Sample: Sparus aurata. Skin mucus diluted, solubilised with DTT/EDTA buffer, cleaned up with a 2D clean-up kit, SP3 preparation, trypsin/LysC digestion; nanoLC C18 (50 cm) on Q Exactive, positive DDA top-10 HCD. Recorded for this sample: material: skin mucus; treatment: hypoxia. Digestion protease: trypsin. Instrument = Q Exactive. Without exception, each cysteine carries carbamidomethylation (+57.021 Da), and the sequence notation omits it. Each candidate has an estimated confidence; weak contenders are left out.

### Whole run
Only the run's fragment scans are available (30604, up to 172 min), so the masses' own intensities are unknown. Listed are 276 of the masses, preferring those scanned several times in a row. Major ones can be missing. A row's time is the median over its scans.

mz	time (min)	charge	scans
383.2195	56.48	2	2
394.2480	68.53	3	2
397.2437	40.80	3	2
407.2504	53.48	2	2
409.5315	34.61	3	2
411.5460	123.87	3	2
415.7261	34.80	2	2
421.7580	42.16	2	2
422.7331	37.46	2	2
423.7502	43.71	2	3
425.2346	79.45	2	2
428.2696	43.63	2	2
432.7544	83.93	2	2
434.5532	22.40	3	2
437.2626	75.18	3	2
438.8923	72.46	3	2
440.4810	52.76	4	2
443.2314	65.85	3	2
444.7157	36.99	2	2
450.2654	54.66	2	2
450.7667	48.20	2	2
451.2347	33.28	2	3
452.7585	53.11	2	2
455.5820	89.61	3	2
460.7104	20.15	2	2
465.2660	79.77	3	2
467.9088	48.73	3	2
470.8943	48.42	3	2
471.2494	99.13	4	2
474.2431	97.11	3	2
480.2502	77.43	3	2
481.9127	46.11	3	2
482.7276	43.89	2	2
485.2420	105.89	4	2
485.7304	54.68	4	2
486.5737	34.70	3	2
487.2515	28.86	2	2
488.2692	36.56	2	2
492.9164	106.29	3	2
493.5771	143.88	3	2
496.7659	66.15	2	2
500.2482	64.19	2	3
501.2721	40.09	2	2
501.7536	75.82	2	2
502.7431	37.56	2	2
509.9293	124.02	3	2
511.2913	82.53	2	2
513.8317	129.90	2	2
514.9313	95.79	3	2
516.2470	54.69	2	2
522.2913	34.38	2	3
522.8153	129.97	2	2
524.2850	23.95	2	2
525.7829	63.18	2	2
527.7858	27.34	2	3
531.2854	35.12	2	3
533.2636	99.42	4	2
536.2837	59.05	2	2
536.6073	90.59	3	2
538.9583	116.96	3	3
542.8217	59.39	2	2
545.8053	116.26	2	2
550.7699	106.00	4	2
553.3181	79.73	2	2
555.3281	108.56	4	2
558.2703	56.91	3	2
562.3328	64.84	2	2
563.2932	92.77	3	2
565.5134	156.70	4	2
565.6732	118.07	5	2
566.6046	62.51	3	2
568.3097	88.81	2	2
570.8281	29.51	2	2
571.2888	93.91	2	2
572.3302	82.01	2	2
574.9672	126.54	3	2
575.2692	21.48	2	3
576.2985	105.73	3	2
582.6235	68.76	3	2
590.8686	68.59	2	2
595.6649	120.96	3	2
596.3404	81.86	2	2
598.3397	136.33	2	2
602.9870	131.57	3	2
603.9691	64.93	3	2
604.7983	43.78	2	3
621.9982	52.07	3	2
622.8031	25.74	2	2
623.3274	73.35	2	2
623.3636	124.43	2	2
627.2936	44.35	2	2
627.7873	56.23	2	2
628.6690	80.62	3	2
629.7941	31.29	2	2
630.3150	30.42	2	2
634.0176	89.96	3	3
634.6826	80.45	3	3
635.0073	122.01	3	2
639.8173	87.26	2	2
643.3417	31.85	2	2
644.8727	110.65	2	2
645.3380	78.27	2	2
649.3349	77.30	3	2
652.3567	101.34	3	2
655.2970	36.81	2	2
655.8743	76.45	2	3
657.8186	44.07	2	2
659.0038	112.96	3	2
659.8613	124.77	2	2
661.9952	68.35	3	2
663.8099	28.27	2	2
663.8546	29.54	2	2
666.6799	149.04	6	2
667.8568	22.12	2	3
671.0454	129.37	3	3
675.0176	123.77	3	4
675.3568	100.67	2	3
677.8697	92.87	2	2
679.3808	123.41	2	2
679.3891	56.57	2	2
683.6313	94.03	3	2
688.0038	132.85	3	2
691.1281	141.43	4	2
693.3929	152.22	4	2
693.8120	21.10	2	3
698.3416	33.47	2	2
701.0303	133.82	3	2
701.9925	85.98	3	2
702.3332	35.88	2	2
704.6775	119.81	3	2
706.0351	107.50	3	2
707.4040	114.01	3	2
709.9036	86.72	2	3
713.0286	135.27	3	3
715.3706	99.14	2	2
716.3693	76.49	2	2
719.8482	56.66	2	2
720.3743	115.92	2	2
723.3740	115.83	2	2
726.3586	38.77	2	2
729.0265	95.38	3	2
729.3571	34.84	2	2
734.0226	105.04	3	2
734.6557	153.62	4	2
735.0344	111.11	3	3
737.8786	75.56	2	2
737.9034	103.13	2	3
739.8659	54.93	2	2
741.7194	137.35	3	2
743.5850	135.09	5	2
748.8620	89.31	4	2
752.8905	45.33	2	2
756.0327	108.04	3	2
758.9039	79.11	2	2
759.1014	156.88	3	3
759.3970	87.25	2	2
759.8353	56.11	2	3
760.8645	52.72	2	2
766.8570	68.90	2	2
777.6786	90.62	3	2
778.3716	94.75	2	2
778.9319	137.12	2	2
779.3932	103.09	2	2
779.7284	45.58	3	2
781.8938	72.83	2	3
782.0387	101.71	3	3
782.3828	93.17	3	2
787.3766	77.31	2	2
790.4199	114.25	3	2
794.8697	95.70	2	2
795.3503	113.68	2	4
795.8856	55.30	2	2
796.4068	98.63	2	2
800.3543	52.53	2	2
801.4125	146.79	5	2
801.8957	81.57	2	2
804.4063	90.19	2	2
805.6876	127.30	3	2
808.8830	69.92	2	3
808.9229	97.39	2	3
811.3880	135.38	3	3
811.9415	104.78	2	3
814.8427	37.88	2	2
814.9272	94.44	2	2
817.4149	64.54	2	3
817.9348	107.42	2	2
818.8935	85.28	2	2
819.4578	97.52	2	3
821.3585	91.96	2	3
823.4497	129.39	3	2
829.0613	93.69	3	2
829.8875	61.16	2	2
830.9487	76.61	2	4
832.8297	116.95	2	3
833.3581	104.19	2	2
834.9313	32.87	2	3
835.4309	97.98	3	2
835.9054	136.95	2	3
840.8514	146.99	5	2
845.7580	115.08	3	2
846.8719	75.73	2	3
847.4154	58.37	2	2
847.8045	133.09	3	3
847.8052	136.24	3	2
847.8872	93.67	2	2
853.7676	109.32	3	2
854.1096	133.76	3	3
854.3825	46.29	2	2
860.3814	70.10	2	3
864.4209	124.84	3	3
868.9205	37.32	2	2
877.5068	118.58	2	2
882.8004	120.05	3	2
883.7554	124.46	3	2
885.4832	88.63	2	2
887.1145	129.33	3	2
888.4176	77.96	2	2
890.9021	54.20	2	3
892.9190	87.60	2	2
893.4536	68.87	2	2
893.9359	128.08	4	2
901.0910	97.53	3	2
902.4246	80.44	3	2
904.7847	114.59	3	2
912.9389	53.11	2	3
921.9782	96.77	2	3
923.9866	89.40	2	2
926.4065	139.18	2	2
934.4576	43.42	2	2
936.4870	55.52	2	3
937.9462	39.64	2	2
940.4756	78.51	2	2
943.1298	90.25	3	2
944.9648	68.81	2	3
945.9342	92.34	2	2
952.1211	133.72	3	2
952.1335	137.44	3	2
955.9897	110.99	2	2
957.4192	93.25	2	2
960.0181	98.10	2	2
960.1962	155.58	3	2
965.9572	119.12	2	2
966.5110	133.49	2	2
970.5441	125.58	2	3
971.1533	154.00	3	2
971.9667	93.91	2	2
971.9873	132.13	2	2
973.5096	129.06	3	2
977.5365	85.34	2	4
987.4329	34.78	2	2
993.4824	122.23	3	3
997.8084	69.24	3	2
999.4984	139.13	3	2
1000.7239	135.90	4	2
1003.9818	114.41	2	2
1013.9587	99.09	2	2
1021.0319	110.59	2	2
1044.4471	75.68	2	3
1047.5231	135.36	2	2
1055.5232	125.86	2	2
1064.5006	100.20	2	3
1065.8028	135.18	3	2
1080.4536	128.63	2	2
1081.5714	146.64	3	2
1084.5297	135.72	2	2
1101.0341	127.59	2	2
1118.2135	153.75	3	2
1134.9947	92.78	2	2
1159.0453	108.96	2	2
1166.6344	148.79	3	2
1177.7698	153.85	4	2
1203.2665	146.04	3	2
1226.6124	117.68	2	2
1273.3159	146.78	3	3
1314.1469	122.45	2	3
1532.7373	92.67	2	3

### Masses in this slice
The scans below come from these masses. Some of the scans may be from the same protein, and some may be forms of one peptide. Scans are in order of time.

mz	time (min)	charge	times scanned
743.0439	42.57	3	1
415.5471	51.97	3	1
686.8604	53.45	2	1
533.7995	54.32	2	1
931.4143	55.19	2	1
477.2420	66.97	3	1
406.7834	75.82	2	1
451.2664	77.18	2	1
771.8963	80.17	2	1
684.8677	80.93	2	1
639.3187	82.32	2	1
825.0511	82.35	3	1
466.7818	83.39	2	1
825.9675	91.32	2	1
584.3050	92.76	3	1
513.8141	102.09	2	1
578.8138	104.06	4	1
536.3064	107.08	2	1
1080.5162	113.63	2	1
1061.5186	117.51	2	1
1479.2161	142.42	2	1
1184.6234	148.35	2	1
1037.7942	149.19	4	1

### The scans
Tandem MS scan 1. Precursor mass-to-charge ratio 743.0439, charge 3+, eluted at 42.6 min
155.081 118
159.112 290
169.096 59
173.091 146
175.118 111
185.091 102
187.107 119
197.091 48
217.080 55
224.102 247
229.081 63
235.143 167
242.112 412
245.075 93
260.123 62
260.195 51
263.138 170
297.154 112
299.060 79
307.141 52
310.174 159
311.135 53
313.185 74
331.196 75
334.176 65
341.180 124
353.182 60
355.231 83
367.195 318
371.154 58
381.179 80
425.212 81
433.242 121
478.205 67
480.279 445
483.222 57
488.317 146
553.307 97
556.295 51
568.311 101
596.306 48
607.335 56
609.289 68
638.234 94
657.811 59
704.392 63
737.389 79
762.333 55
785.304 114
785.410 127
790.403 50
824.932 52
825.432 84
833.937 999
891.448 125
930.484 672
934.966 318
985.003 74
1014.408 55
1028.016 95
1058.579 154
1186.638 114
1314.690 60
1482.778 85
Best match: ATSVSDPSPAQQKPETDTVLR - 99%
From: Extended synaptotagmin 1 (ESYT1, A0A671Y6R8)
Explained peaks: 155.081 b2-H2O | 159.112 internal-SV-CO | 169.096 internal-PA | 173.091 b2 | 175.118 y1 | 185.091 internal-PS | 187.107 internal-SV | 217.080 internal-TD | 242.112 b3-H2O | 260.123 b3 | 297.154 internal-PAQ | 341.180 b4-H2O | 353.182 internal-PSPA | 425.212 internal-PAQQ | 488.317 y4 | 553.307 internal-PAQQK | 704.392 y6 | 785.410 y14²⁺ | 824.932 y15-H2O²⁺ | 825.432 y15-H2O²⁺ 13C | 833.937 y15²⁺ | 891.448 y16²⁺ | 930.484 y8 | 934.966 y17²⁺ | 1028.016 y19²⁺ | 1058.579 y9 | 1186.638 y10 | 1314.690 y11 | 1482.778 y13

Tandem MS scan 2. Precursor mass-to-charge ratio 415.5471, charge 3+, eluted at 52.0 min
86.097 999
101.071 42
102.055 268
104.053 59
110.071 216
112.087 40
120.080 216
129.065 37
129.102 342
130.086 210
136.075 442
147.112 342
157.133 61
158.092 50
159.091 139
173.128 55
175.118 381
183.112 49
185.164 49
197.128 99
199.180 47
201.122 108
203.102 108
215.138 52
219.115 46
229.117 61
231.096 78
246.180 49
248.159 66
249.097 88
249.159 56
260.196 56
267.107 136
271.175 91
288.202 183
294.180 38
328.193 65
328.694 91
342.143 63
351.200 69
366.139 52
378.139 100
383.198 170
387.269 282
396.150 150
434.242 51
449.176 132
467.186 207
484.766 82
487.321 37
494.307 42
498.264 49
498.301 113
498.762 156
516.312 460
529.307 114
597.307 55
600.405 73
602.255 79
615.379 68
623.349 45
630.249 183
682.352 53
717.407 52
Best match: EHEAYVEVLR - 99%
From: Dimethylarginine dimethylaminohydrolase 1 (DDAH1, A0A671Y2H0)
Explained peaks: 86.097 immonium L/I | 102.055 a1 | 110.071 immonium H | 112.087 immonium R-NH3 | 136.075 immonium Y | 158.092 y1-NH3 | 175.118 y1 | 201.122 internal-VE-CO | 229.117 internal-VE | 249.097 b2-H2O | 267.107 b2 | 271.175 y2-NH3 | 288.202 y2 | 378.139 b3-H2O | 387.269 y3 | 396.150 b3 | 449.176 b4-H2O | 467.186 b4 | 498.301 y4-H2O | 516.312 y4 | 602.255 a5 | 615.379 y5 | 630.249 b5

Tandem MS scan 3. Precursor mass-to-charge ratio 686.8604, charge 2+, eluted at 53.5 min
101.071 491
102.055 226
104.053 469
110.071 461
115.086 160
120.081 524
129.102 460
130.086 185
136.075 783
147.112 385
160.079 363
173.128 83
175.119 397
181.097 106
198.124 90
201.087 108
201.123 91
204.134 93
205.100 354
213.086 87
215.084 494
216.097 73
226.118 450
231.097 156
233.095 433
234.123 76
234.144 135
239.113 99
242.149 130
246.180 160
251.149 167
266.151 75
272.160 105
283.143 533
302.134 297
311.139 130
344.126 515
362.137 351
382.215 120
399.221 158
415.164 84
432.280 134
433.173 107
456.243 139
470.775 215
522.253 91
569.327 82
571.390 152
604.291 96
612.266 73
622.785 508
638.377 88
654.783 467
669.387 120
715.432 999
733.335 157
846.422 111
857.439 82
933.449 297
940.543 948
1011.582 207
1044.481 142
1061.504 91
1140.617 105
Best match: MTEAPQPSVTALK - 99%
From: Extended synaptotagmin 1 (ESYT1, A0A671Y6R8)
Explained peaks: 101.071 immonium Q | 102.055 immonium E | 104.053 immonium M | 129.102 y1-H2O | 130.086 y1-NH3 | 147.112 y1 | 205.100 a2 | 215.084 b2-H2O | 233.095 b2 | 272.160 internal-VTA | 302.134 internal-TEA | 344.126 b3-H2O | 362.137 b3 | 415.164 b4-H2O | 432.280 y4 | 433.173 b4 | 456.243 internal-PSVTA | 470.775 y9²⁺ | 569.327 internal-PSVTAL | 715.432 y7 | 940.543 y9 | 1011.582 y10 | 1140.617 y11
Likely also present: FYQSLEENDVK (2+, m/z 686.33): 246.180 y2 | 311.139 b2 | 604.291 y5 | 733.335 y6 | 846.422 y7 | 933.449 y8 | 1061.504 y9

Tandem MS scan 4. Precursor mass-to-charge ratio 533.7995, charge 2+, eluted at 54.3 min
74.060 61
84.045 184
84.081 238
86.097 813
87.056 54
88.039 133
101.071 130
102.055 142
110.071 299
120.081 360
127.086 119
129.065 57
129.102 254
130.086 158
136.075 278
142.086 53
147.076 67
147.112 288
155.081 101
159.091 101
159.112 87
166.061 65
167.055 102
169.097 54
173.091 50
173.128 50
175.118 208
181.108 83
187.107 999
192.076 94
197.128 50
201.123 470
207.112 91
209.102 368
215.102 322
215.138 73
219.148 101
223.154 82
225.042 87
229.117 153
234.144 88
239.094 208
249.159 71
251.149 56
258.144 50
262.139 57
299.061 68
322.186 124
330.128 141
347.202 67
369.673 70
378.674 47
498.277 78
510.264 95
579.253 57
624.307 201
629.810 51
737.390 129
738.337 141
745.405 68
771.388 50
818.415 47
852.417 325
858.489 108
Best match: AHLLEQLDK - 99%
From: Alpha-2-macroglobulin domain-containing protein (LOC115568597, A0A671V1M2)
Explained peaks: 84.045 immonium E-H2O | 84.081 immonium K-NH3 | 86.097 immonium L/I | 88.039 immonium D | 101.071 immonium Q | 102.055 immonium E | 110.071 immonium H | 129.102 y1-H2O | 130.086 y1-NH3 | 147.112 y1 | 181.108 a2 | 209.102 b2 | 262.139 y2 | 322.186 b3 | 498.277 y8²⁺ | 745.405 y6 | 858.489 y7
Likely also present: DVDLNYATR (2+, m/z 533.76): 175.118 y1 | 215.102 b2 | 330.128 b3 | 347.202 y3 | 510.264 y4 | 624.307 y5 | 737.390 y6 | 852.417 y7

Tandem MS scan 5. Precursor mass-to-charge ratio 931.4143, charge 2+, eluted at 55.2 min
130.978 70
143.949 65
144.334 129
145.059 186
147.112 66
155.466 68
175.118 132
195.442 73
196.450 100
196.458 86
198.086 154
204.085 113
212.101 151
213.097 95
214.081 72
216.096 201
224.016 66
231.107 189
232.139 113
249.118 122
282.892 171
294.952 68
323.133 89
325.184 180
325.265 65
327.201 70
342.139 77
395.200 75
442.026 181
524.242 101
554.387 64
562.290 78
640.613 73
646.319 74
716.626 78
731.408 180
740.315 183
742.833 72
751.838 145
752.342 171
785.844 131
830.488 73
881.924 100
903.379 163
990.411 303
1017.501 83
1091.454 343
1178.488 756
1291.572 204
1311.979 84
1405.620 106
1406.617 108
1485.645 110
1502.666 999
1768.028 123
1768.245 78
Best match: GSSQPNLSTSYSEEYGR - 99%
From: Epsin 2 (EPN2, A0A671YPJ9)
Explained peaks: 145.059 b2 | 175.118 y1 | 198.086 internal-SQ-H2O | 212.101 internal-PN | 214.081 b3-H2O | 216.096 internal-SQ | 232.139 y2 | 325.184 internal-PNL | 342.139 b4-H2O | 395.200 y3 | 524.242 y4 | 740.315 y6 | 742.833 y13-H2O²⁺ | 751.838 y13²⁺ | 752.342 y13²⁺ 13C | 903.379 y7 | 990.411 y8 | 1091.454 y9 | 1178.488 y10 | 1291.572 y11 | 1405.620 y12 | 1406.617 y12 13C | 1485.645 y13-NH3 | 1502.666 y13

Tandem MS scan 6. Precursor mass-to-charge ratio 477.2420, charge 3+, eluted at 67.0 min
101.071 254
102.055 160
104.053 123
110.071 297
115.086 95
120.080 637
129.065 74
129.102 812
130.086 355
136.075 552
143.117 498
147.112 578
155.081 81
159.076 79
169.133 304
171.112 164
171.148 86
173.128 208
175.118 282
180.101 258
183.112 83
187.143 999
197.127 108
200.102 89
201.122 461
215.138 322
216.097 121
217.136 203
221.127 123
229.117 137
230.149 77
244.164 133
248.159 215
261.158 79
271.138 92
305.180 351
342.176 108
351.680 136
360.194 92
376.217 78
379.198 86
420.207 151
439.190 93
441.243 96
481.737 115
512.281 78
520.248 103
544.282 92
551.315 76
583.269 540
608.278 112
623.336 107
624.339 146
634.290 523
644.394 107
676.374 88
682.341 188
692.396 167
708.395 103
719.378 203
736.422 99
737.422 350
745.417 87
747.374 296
Best match: SREFNLVYDGTK at M+1 - 99%
From: Interferon regulatory factor 6 (IRF6, A0A671TSN8)
Explained peaks: 102.055 immonium E | 120.080 immonium F | 129.102 y1-H2O | 130.086 y1-NH3 | 136.075 immonium Y | 147.112 y1 | 230.149 y2-H2O | 248.159 y2 | 305.180 y3 | 420.207 y4 | 520.248 b4 | 583.269 y5 | 634.290 b5 | 682.341 y6 | 719.378 a6 | 747.374 b6

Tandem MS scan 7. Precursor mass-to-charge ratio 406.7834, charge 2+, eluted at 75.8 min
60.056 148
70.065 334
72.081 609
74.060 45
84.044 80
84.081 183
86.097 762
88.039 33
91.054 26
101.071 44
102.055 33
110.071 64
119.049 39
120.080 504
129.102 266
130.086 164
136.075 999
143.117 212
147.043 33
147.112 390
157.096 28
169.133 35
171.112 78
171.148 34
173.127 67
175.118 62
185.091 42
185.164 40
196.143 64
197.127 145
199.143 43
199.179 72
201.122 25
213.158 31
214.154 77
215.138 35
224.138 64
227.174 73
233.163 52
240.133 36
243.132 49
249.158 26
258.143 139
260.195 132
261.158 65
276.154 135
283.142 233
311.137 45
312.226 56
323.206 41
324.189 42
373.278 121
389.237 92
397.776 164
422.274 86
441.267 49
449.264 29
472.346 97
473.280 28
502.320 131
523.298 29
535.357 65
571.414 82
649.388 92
Best match: QLVVLLK - 99%
From: Epsin 2 (EPN2, A0A671YPJ9)
Explained peaks: 72.081 immonium V | 84.044 immonium Q-NH3 | 84.081 immonium K-NH3 | 86.097 immonium L/I | 101.071 a1 | 129.102 y1-H2O | 130.086 y1-NH3 | 147.112 y1 | 214.154 a2 | 224.138 b2-H2O | 260.195 y2 | 312.226 internal-LVV | 323.206 b3-H2O | 324.189 b3-NH3 | 373.278 y3 | 397.776 parent-H2O²⁺ | 422.274 b4-H2O | 472.346 y4 | 535.357 b5-H2O | 571.414 y5

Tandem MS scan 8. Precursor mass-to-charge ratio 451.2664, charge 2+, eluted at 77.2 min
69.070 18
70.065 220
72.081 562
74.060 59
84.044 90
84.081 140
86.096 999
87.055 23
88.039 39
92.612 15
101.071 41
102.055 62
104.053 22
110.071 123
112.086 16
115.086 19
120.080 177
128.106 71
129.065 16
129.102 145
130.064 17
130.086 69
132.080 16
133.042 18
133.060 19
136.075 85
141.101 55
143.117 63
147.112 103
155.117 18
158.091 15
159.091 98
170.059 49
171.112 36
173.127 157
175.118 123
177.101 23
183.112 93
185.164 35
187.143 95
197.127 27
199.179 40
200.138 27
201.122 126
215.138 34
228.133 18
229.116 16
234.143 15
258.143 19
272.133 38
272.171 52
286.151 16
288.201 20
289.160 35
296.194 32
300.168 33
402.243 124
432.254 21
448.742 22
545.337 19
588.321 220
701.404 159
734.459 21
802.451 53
Best match: VTLWINR - 99%
From: Alpha-2-macroglobulin domain-containing protein (LOC115568597, A0A671V1M2)
Explained peaks: 72.081 immonium V | 74.060 immonium T | 86.096 immonium L/I | 87.055 immonium N | 112.086 immonium R-NH3 | 158.091 y1-NH3 | 159.091 immonium W | 173.127 a2 | 175.118 y1 | 183.112 b2-H2O | 187.143 internal-TL-CO | 197.127 internal-TL-H2O | 200.138 internal-IN-CO | 201.122 b2 | 215.138 internal-TL | 228.133 internal-IN | 272.133 y2-NH3 | 272.171 internal-LW-CO | 286.151 y4-NH3²⁺ | 289.160 y2 | 296.194 b3-H2O | 300.168 internal-LW | 402.243 y3 | 588.321 y4 | 701.404 y5 | 802.451 y6

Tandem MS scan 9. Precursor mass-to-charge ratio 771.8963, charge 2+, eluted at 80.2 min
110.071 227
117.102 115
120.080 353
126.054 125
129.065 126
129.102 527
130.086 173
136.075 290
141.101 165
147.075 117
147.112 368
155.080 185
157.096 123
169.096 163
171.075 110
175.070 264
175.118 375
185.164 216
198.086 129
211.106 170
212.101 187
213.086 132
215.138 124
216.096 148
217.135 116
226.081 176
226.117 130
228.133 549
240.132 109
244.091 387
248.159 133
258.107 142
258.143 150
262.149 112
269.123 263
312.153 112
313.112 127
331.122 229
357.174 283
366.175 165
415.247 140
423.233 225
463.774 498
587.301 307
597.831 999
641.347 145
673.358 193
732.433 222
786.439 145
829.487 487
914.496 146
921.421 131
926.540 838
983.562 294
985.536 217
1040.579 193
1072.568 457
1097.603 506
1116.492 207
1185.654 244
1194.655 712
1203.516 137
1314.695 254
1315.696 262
Best match: SSSSPGGGPPPIVTFR - 99%
From: a variant or close relative of Alpha-2-macroglobulin domain-containing protein (LOC115568597, A0A671V1M2)
Explained peaks: 120.080 immonium F | 147.075 a2 | 155.080 internal-PG | 175.070 b2 | 175.118 y1 | 212.101 internal-PGG | 244.091 b3-H2O | 269.123 internal-PGGG | 331.122 b4-H2O | 366.175 internal-PGGGP | 423.233 y3 | 463.774 y8²⁺ | 597.831 y12²⁺ | 641.347 y13²⁺ | 732.433 y6 | 829.487 y7 | 926.540 y8 | 983.562 y9 | 1040.579 y10 | 1097.603 y11 | 1194.655 y12

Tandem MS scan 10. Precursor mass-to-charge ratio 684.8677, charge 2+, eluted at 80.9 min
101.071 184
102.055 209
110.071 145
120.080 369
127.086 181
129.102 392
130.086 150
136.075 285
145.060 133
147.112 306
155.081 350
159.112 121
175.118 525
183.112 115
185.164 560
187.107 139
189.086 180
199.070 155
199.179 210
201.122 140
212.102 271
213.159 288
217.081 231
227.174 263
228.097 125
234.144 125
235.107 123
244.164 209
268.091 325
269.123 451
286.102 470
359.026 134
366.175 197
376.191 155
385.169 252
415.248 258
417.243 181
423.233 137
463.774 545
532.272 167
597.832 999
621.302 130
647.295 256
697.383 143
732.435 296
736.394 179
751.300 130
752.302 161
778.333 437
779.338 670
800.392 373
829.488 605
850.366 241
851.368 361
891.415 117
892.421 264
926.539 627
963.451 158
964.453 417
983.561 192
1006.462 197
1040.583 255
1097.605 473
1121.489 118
Against scan 9, this peptide measures about 174.06 Da lighter. Recurring here: scan 9's y6, y7, y8, y8²⁺, y9, y10, y11 and y12²⁺.
Best match: SSPGGGPPPIVTFR - 99%
From: Alpha-2-macroglobulin domain-containing protein (LOC115568597, A0A671V1M2)
Explained peaks: 120.080 immonium F | 175.118 y1 | 212.102 internal-PGG | 269.123 internal-PGGG | 366.175 internal-PGGGP | 415.248 y7²⁺ | 423.233 y3 | 463.774 y8²⁺ | 597.832 y12²⁺ | 732.435 y6 | 829.488 y7 | 926.539 y8 | 983.561 y9 | 1040.583 y10 | 1097.605 y11

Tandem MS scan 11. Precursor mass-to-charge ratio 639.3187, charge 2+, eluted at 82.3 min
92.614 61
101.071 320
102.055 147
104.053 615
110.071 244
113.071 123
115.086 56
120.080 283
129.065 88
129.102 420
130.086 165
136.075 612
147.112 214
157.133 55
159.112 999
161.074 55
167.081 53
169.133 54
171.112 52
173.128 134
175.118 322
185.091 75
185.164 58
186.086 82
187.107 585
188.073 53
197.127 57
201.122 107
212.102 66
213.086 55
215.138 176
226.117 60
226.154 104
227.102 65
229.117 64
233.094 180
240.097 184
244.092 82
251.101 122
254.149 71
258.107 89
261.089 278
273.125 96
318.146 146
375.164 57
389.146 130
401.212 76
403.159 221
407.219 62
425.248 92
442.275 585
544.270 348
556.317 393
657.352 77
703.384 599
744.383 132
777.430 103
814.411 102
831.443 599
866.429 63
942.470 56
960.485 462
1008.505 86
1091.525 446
Best match: SVMEQFNPGLR - 99%
From: BAR/IMD domain-containing adapter protein 2-like 1 (BAIAP2L1, A0A671XGS5)
Explained peaks: 101.071 immonium Q | 102.055 immonium E | 104.053 immonium M | 120.080 immonium F | 159.112 a2 | 171.112 internal-GL | 175.118 y1 | 187.107 b2 | 212.102 internal-NP | 233.094 internal-ME-CO | 240.097 internal-EQ-H2O | 258.107 internal-EQ | 261.089 internal-ME | 318.146 b3 | 389.146 internal-MEQ | 425.248 y4-NH3 | 442.275 y4 | 556.317 y5 | 703.384 y6 | 814.411 y7-NH3 | 831.443 y7 | 942.470 y8-H2O | 960.485 y8 | 1091.525 y9

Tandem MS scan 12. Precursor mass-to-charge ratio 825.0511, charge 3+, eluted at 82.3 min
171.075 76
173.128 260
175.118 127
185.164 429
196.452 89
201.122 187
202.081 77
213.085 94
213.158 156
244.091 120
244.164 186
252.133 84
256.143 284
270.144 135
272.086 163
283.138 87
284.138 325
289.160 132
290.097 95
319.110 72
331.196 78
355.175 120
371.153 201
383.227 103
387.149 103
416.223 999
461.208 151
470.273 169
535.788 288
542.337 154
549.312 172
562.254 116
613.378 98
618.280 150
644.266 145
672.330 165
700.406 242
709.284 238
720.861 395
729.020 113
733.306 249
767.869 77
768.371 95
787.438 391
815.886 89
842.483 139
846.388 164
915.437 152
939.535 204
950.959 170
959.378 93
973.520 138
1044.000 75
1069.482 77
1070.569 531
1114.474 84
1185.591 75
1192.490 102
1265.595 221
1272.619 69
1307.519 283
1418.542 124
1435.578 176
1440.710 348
Best match: SSDPWASNSTPASDPWSSAAARPK - 99%
From: Epsin 2 (EPN2, A0A671YPJ9)
Explained peaks: 244.164 y2 | 252.133 internal-TPA-H2O | 270.144 internal-TPA | 272.086 b3-H2O | 290.097 b3 | 355.175 internal-PWA | 371.153 internal-PASD | 387.149 b4 | 535.788 y10²⁺ | 542.337 y5 | 613.378 y6 | 644.266 b6 | 672.330 y13²⁺ | 700.406 y7 | 720.861 y14²⁺ | 787.438 y8 | 915.437 y18²⁺ | 950.959 y19²⁺ | 973.520 y9 | 1044.000 y20²⁺ | 1070.569 y10 | 1185.591 y11 | 1272.619 y12 | 1440.710 y14

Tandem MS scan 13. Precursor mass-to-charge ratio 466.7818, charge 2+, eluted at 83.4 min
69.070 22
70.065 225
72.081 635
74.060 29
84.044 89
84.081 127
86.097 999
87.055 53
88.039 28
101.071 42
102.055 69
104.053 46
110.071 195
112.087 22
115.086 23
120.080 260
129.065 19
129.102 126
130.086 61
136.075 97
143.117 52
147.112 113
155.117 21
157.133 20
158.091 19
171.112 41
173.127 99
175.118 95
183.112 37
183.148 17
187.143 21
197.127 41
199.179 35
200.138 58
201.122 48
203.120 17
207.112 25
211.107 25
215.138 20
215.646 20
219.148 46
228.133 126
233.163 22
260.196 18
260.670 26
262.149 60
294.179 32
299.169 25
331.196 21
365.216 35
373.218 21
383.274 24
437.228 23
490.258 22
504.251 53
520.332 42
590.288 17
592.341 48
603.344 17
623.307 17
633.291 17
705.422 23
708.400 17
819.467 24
Best match: INIGAVAFK - 99%
From: Extended synaptotagmin 1 (ESYT1, A0A671Y6R8)
Explained peaks: 72.081 immonium V | 84.081 immonium K-NH3 | 86.097 immonium L/I | 87.055 immonium N | 101.071 internal-GA-CO | 120.080 immonium F | 129.065 internal-GA | 129.102 y1-H2O | 130.086 y1-NH3 | 143.117 internal-IG-CO | 147.112 y1 | 171.112 internal-IG | 200.138 a2 | 211.107 b2-NH3 | 228.133 b2 | 294.179 y2 | 299.169 internal-GAVA | 365.216 y3 | 592.341 y6 | 705.422 y7 | 819.467 y8

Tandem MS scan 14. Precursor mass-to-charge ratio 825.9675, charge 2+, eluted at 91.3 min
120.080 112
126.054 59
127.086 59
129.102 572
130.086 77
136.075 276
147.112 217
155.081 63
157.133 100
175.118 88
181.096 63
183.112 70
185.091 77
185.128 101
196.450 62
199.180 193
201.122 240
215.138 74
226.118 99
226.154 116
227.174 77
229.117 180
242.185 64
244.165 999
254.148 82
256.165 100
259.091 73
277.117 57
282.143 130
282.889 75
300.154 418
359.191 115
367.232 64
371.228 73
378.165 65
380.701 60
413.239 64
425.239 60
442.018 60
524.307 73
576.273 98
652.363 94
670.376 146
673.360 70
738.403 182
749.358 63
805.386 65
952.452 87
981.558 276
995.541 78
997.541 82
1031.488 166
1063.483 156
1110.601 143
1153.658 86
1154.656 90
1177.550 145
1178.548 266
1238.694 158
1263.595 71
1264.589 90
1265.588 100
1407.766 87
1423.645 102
Best match: EVAIKEPLVDVVDPK - 99%
From: type I protein arginine methyltransferase (PRMT1, A0A671YIK0)
Explained peaks: 129.102 y1-H2O | 130.086 y1-NH3 | 147.112 y1 | 157.133 internal-AI-CO | 185.128 internal-AI | 201.122 a2 | 226.154 y2-H2O | 229.117 b2 | 242.185 internal-IK | 244.165 y2 | 282.143 b3-H2O | 300.154 b3 | 359.191 y3 | 371.228 internal-IKE | 413.239 b4 | 425.239 internal-PLVD | 524.307 b5-NH3 | 652.363 b6-H2O | 670.376 b6 | 981.558 y9 | 1110.601 y10 | 1238.694 y11 | 1407.766 b13

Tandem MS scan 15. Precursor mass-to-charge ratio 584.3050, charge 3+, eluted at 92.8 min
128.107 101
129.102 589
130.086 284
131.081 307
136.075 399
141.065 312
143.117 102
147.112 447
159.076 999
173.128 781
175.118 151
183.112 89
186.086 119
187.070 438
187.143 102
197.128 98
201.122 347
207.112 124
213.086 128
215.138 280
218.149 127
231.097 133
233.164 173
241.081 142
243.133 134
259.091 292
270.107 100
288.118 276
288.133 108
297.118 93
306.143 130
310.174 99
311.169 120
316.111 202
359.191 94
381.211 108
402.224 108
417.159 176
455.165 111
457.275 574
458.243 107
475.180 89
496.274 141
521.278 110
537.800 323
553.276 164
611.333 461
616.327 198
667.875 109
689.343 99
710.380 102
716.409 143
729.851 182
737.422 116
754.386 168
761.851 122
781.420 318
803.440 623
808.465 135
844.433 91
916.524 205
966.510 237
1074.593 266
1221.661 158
Best match: TGEEIFGTISMKPNVK - 99%
From: type I protein arginine methyltransferase (PRMT1, A0A671YIK0)
Explained peaks: 129.102 y1-H2O | 130.086 y1-NH3 | 131.081 a2 | 141.065 b2-H2O | 147.112 y1 | 159.076 b2 | 173.128 internal-IS-CO | 183.112 internal-IS-H2O | 187.070 internal-GE | 187.143 internal-TI-CO | 197.128 internal-TI-H2O | 201.122 internal-IS | 215.138 internal-TI | 231.097 internal-EE-CO | 241.081 internal-EE-H2O | 243.133 internal-EI | 259.091 internal-EE | 270.107 b3-H2O | 288.118 b3 | 288.133 internal-FGT-H2O | 306.143 internal-FGT | 311.169 internal-PNV | 316.111 internal-GEE | 359.191 internal-GTIS | 402.224 y7²⁺ | 417.159 b4 | 457.275 y4 | 537.800 y10²⁺ | 611.333 y11²⁺ | 667.875 y12²⁺ | 716.409 y6 | 803.440 y7 | 916.524 y8 | 1074.593 y10 | 1221.661 y11

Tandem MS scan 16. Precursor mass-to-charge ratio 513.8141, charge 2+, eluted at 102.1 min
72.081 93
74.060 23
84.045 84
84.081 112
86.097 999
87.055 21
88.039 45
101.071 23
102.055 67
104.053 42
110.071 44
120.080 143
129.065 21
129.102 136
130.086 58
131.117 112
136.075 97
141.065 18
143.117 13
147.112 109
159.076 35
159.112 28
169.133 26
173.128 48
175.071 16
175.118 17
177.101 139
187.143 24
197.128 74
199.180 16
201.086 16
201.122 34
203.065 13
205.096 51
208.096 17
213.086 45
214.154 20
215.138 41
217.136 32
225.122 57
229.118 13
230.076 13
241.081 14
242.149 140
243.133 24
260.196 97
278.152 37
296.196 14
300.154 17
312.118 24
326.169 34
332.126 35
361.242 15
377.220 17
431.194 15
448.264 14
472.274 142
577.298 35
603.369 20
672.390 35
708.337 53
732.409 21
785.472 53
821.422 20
Best match: LQISIPDIK - 99%
From: Interferon regulatory factor 6 (IRF6, A0A671TSN8)
Explained peaks: 84.045 immonium Q-NH3 | 84.081 immonium K-NH3 | 86.097 immonium L/I | 88.039 immonium D | 101.071 immonium Q | 129.102 y1-H2O | 130.086 y1-NH3 | 147.112 y1 | 173.128 internal-IS-CO | 201.122 internal-IS | 213.086 internal-PD | 214.154 a2 | 225.122 b2-NH3 | 229.118 internal-DI | 242.149 b2 | 260.196 y2 | 326.169 internal-IPD | 448.264 y8-H2O²⁺ | 472.274 y4 | 672.390 y6 | 785.472 y7

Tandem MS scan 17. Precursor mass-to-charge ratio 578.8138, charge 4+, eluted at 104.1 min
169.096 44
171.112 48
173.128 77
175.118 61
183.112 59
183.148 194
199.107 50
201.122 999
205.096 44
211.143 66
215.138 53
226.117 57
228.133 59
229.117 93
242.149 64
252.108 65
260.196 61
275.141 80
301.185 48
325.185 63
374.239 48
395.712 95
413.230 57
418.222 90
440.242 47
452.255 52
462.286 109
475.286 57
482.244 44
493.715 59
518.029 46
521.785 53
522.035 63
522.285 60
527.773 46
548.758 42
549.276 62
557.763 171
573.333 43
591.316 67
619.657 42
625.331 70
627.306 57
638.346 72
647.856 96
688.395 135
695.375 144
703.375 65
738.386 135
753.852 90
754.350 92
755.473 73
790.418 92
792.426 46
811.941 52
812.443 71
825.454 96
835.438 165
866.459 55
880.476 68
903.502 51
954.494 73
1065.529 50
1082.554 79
Best match: DIPINHSLQLVQEHSVQNLK - 99%
From: Alpha-2-macroglobulin domain-containing protein (LOC115568597, A0A671V1M2)
Explained peaks: 183.148 internal-IP-CO | 201.122 a2 | 211.143 internal-IP | 228.133 internal-IN | 229.117 b2 | 242.149 internal-LQ | 252.108 internal-NH | 260.196 y2 | 301.185 y5²⁺ | 325.185 internal-PIN | 374.239 y3 | 413.230 y7²⁺ | 521.785 y18⁴⁺ | 522.035 y18⁴⁺ 13C | 522.285 y18⁴⁺ 13C2 | 549.276 internal-PINHS | 591.316 y10²⁺ | 625.331 y16³⁺ | 647.856 y11²⁺ | 688.395 y6 | 695.375 y18³⁺ | 703.375 y12-NH3²⁺ | 811.941 y14²⁺ | 812.443 y14²⁺ 13C | 825.454 y7 | 880.476 y15²⁺ | 954.494 y8 | 1065.529 y9-NH3 | 1082.554 y9

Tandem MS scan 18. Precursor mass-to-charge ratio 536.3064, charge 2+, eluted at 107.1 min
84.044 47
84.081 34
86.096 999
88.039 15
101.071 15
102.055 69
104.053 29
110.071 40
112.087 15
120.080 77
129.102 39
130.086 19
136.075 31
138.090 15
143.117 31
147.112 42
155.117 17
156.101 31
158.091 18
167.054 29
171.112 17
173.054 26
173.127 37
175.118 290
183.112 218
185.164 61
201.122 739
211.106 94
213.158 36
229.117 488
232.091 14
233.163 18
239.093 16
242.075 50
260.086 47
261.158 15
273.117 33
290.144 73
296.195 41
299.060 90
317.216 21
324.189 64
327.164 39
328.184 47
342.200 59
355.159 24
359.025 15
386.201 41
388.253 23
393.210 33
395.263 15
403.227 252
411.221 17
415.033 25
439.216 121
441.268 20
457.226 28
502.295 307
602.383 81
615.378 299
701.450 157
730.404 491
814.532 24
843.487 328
Best match: EVIDLVLDR - 99%
From: a variant or close relative of Tubulin alpha 4b (LOC115585223, A0A671UXR6)
Explained peaks: 84.044 immonium E-H2O | 86.096 immonium L/I | 88.039 immonium D | 102.055 a1 | 112.087 immonium R-NH3 | 158.091 y1-NH3 | 175.118 y1 | 185.164 internal-VI-CO | 201.122 a2 | 211.106 b2-H2O | 213.158 internal-VI | 229.117 b2 | 273.117 y2-NH3 | 290.144 y2 | 324.189 b3-H2O | 328.184 internal-VID | 342.200 b3 | 386.201 y3-NH3 | 403.227 y3 | 439.216 b4-H2O | 441.268 internal-VIDL | 457.226 b4 | 502.295 y4 | 615.378 y5 | 730.404 y6 | 843.487 y7

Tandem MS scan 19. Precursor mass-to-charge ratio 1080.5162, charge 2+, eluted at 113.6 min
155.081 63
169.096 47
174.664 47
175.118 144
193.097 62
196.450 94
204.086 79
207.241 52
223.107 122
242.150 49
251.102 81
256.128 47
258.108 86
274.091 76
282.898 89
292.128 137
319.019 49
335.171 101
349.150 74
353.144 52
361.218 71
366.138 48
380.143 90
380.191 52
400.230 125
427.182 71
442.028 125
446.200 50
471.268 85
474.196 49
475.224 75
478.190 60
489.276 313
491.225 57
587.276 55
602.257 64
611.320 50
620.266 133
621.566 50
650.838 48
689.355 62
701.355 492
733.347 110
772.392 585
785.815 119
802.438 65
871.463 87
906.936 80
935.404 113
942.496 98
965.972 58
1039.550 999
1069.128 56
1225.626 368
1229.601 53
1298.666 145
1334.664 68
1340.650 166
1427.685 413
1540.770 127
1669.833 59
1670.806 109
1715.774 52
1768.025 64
Best match: AAGYQELSDWPAVAPDQSVR - 99%
From: AP-3 complex subunit beta (AP3B1, A0A671V2W2)
Explained peaks: 169.096 internal-PA | 175.118 y1 | 242.150 internal-AVA | 258.108 internal-QE | 292.128 internal-YQ | 349.150 internal-GYQ | 361.218 y3 | 471.268 y4-H2O | 474.196 b5-NH3 | 478.190 internal-GYQE | 489.276 y4 | 491.225 b5 | 587.276 y5-NH3 | 602.257 b6-H2O | 620.266 b6 | 701.355 y6 | 733.347 b7 | 772.392 y7 | 871.463 y8 | 935.404 b9 | 942.496 y9 | 1039.550 y10 | 1225.626 y11 | 1340.650 y12 | 1427.685 y13 | 1540.770 y14

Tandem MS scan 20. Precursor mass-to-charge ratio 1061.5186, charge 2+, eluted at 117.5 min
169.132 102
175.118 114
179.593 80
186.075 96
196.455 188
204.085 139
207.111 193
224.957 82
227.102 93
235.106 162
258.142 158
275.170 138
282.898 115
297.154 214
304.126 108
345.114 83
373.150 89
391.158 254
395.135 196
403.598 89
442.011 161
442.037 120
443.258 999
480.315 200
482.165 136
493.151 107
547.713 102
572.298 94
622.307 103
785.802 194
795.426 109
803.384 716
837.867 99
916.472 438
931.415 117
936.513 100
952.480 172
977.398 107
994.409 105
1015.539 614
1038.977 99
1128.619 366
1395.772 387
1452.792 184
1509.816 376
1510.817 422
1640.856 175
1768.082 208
Best match: SFCSMGGPGLIVIGSSEPAQK - 99%
From: Dimethylarginine dimethylaminohydrolase 1 (DDAH1, A0A671Y2H0)
Explained peaks: 207.111 a2 | 227.102 internal-EP | 235.106 b2 | 258.142 y2-NH3 | 275.170 y2 | 297.154 internal-PAQ | 395.135 b3 | 443.258 y4 | 480.315 internal-PGLIV | 482.165 b4 | 572.298 y5 | 803.384 y8 | 916.472 y9 | 994.409 b10 | 1015.539 y10 | 1128.619 y11 | 1395.772 y14 | 1452.792 y15 | 1509.816 y16 | 1510.817 y16 13C | 1640.856 y17

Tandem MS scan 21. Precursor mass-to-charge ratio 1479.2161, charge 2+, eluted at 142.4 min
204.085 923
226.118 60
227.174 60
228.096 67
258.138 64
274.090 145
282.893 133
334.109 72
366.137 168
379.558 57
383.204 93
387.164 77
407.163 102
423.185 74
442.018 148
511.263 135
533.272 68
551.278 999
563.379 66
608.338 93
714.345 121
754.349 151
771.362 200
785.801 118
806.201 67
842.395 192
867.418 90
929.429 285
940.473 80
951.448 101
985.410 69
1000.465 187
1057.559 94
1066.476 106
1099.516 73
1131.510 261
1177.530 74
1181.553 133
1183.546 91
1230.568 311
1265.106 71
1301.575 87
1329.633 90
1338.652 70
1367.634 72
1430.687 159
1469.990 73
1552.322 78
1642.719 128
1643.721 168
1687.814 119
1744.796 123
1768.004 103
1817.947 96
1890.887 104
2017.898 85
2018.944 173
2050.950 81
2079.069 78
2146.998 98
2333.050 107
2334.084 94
Best match: LASSAPVWQQDSSAVTVVMASAGYPGSYK - 90%
From: Trifunctional purine biosynthetic protein adenosine-3 (GART, A0A671XRT1)
Explained peaks: 383.204 internal-PVW | 511.263 internal-PVWQ | 533.272 y5-H2O | 551.278 y5 | 608.338 b7-H2O | 714.345 y6 | 754.349 y7-NH3 | 771.362 y7 | 842.395 y8 | 929.429 y9 | 940.473 b9 | 1000.465 y10 | 1131.510 y11 | 1183.546 b11 | 1230.568 y12 | 1329.633 y13 | 1430.687 y14 | 1687.814 y17 | 2017.898 y20

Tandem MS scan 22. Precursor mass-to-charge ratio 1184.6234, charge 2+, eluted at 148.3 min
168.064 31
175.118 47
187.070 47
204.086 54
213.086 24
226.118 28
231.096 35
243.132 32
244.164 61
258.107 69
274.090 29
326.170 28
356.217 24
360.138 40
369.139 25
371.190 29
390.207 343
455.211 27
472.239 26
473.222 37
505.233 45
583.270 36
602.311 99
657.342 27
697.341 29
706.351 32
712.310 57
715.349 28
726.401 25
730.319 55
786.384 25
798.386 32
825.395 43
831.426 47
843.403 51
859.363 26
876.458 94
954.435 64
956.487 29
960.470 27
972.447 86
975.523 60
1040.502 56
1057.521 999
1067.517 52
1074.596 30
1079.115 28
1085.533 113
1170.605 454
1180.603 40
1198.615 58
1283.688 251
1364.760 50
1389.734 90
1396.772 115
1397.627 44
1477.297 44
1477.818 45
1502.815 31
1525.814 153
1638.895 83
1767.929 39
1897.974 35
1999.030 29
Best match: GEALTEEIELLLPENVIDGSAR - 90%
From: Alpha-2-macroglobulin domain-containing protein (LOC115568597, A0A671V1M2)
Explained peaks: 175.118 y1 | 187.070 b2 | 213.086 internal-TE-H2O | 231.096 internal-TE | 243.132 internal-EI | 258.107 b3 | 356.217 internal-IEL | 360.138 internal-TEE | 371.190 b4 | 390.207 y4 | 472.239 b5 | 473.222 internal-LTEE | 505.233 y5 | 583.270 b6-H2O | 712.310 b7-H2O | 730.319 b7 | 825.395 b8-H2O | 831.426 y8 | 843.403 b8 | 954.435 b9-H2O | 960.470 y9 | 972.447 b9 | 1040.502 y10-NH3 | 1057.521 y10 | 1067.517 b10-H2O | 1085.533 b10 | 1170.605 y11 | 1180.603 b11-H2O | 1198.615 b11 | 1283.688 y12 | 1396.772 y13 | 1525.814 y14 | 1638.895 y15 | 1767.929 y16

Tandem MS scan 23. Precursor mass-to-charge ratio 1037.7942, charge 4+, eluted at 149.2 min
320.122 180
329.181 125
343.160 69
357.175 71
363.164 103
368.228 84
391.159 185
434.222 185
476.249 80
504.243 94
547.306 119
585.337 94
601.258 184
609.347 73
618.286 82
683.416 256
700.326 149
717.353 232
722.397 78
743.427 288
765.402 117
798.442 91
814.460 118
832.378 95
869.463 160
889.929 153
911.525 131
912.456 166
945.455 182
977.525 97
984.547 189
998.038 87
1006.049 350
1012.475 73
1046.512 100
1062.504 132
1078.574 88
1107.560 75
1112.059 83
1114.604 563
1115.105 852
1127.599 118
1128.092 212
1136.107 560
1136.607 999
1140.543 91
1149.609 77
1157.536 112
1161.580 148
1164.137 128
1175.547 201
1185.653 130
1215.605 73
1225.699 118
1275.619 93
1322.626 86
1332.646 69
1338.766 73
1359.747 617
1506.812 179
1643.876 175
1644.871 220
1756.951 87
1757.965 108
Best match: FDGALNVDLTEFQTNLVPYPRIHFPLATYAPVISAEK at M+1 - 95%
From: Tubulin alpha 4b (LOC115585223, A0A671UXR6)
Explained peaks: 320.122 b3 | 329.181 y3-H2O | 357.175 internal-DGAL | 363.164 a4 | 391.159 b4 | 434.222 y4 | 476.249 a5 | 504.243 b5 | 547.306 y5 | 601.258 b6-NH3 | 618.286 b6 | 700.326 b7-NH3 | 717.353 b7 | 743.427 y7 | 814.460 y8 | 832.378 b8 | 945.455 b9 | 977.525 y9 | 1046.512 b10 | 1078.574 y10 | 1149.609 y11 | 1157.536 b11-H2O | 1175.547 b11 | 1322.626 b12 | 1359.747 y13 | 1506.812 y14 | 1643.876 y15 | 1644.871 y15 13C | 1756.951 y16 | 1757.965 y16 13C

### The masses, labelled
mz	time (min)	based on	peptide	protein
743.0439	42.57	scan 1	ATSVSDPSPAQQKPETDTVLR	ESYT1
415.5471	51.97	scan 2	EHEAYVEVLR	DDAH1
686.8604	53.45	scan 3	MTEAPQPSVTALK	ESYT1
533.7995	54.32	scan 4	AHLLEQLDK	Alpha-2-macroglobulin domain-containing protein (A0A671V1M2)
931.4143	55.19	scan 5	GSSQPNLSTSYSEEYGR	EPN2
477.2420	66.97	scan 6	SREFNLVYDGTK at M+1	IRF6
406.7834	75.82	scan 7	QLVVLLK	EPN2
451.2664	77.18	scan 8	VTLWINR	Alpha-2-macroglobulin domain-containing protein (A0A671V1M2)
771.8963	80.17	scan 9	SSSSPGGGPPPIVTFR	a variant or close relative of Alpha-2-macroglobulin domain-containing protein (A0A671V1M2)
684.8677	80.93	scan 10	SSPGGGPPPIVTFR	Alpha-2-macroglobulin domain-containing protein (A0A671V1M2)
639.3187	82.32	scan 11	SVMEQFNPGLR	BAIAP2L1
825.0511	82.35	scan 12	SSDPWASNSTPASDPWSSAAARPK	EPN2
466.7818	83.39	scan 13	INIGAVAFK	ESYT1
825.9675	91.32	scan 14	EVAIKEPLVDVVDPK	PRMT1
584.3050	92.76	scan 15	TGEEIFGTISMKPNVK	PRMT1
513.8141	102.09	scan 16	LQISIPDIK	IRF6
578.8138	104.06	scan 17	DIPINHSLQLVQEHSVQNLK	Alpha-2-macroglobulin domain-containing protein (A0A671V1M2)
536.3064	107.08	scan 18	EVIDLVLDR	a variant or close relative of Tubulin alpha 4b (A0A671UXR6)
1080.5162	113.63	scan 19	AAGYQELSDWPAVAPDQSVR	AP3B1
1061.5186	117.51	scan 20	SFCSMGGPGLIVIGSSEPAQK	DDAH1
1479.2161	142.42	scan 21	LASSAPVWQQDSSAVTVVMASAGYPGSYK	GART
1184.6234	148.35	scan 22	GEALTEEIELLLPENVIDGSAR	Alpha-2-macroglobulin domain-containing protein (A0A671V1M2)
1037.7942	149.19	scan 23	FDGALNVDLTEFQTNLVPYPRIHFPLATYAPVISAEK at M+1	Tubulin alpha 4b (A0A671UXR6)

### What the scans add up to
- Scans 1, 3 and 13: 3 peptides of Extended synaptotagmin 1 (ESYT1, A0A671Y6R8). These scans cover residues 911-931, 1263-1275 and 1450-1458 of its 1841 residues.
- Scans 2 and 20: 2 peptides of Dimethylarginine dimethylaminohydrolase 1 (DDAH1, A0A671Y2H0). These scans cover residues 43-52 and 173-193 of its 282 residues.
- Scans 4, 8, 9, 10, 17 and 22: 6 peptides of Alpha-2-macroglobulin domain-containing protein (LOC115568597, A0A671V1M2) or of its close relatives.
- Scans 5, 7 and 12: 3 peptides of Epsin 2 (EPN2, A0A671YPJ9). These scans cover residues 129-135, 169-185 and 342-365 of its 594 residues.
- Scans 6 and 16: 2 peptides of Interferon regulatory factor 6 (IRF6, A0A671TSN8). These scans cover residues 90-101 and 444-452 of its 492 residues.
- Scans 14 and 15: 2 peptides of type I protein arginine methyltransferase (PRMT1, A0A671YIK0). These scans cover residues 206-220 and 304-319 of its 348 residues.
- Scans 18 and 23: 2 peptides of Tubulin alpha 4b (LOC115585223, A0A671UXR6) or of its close relatives.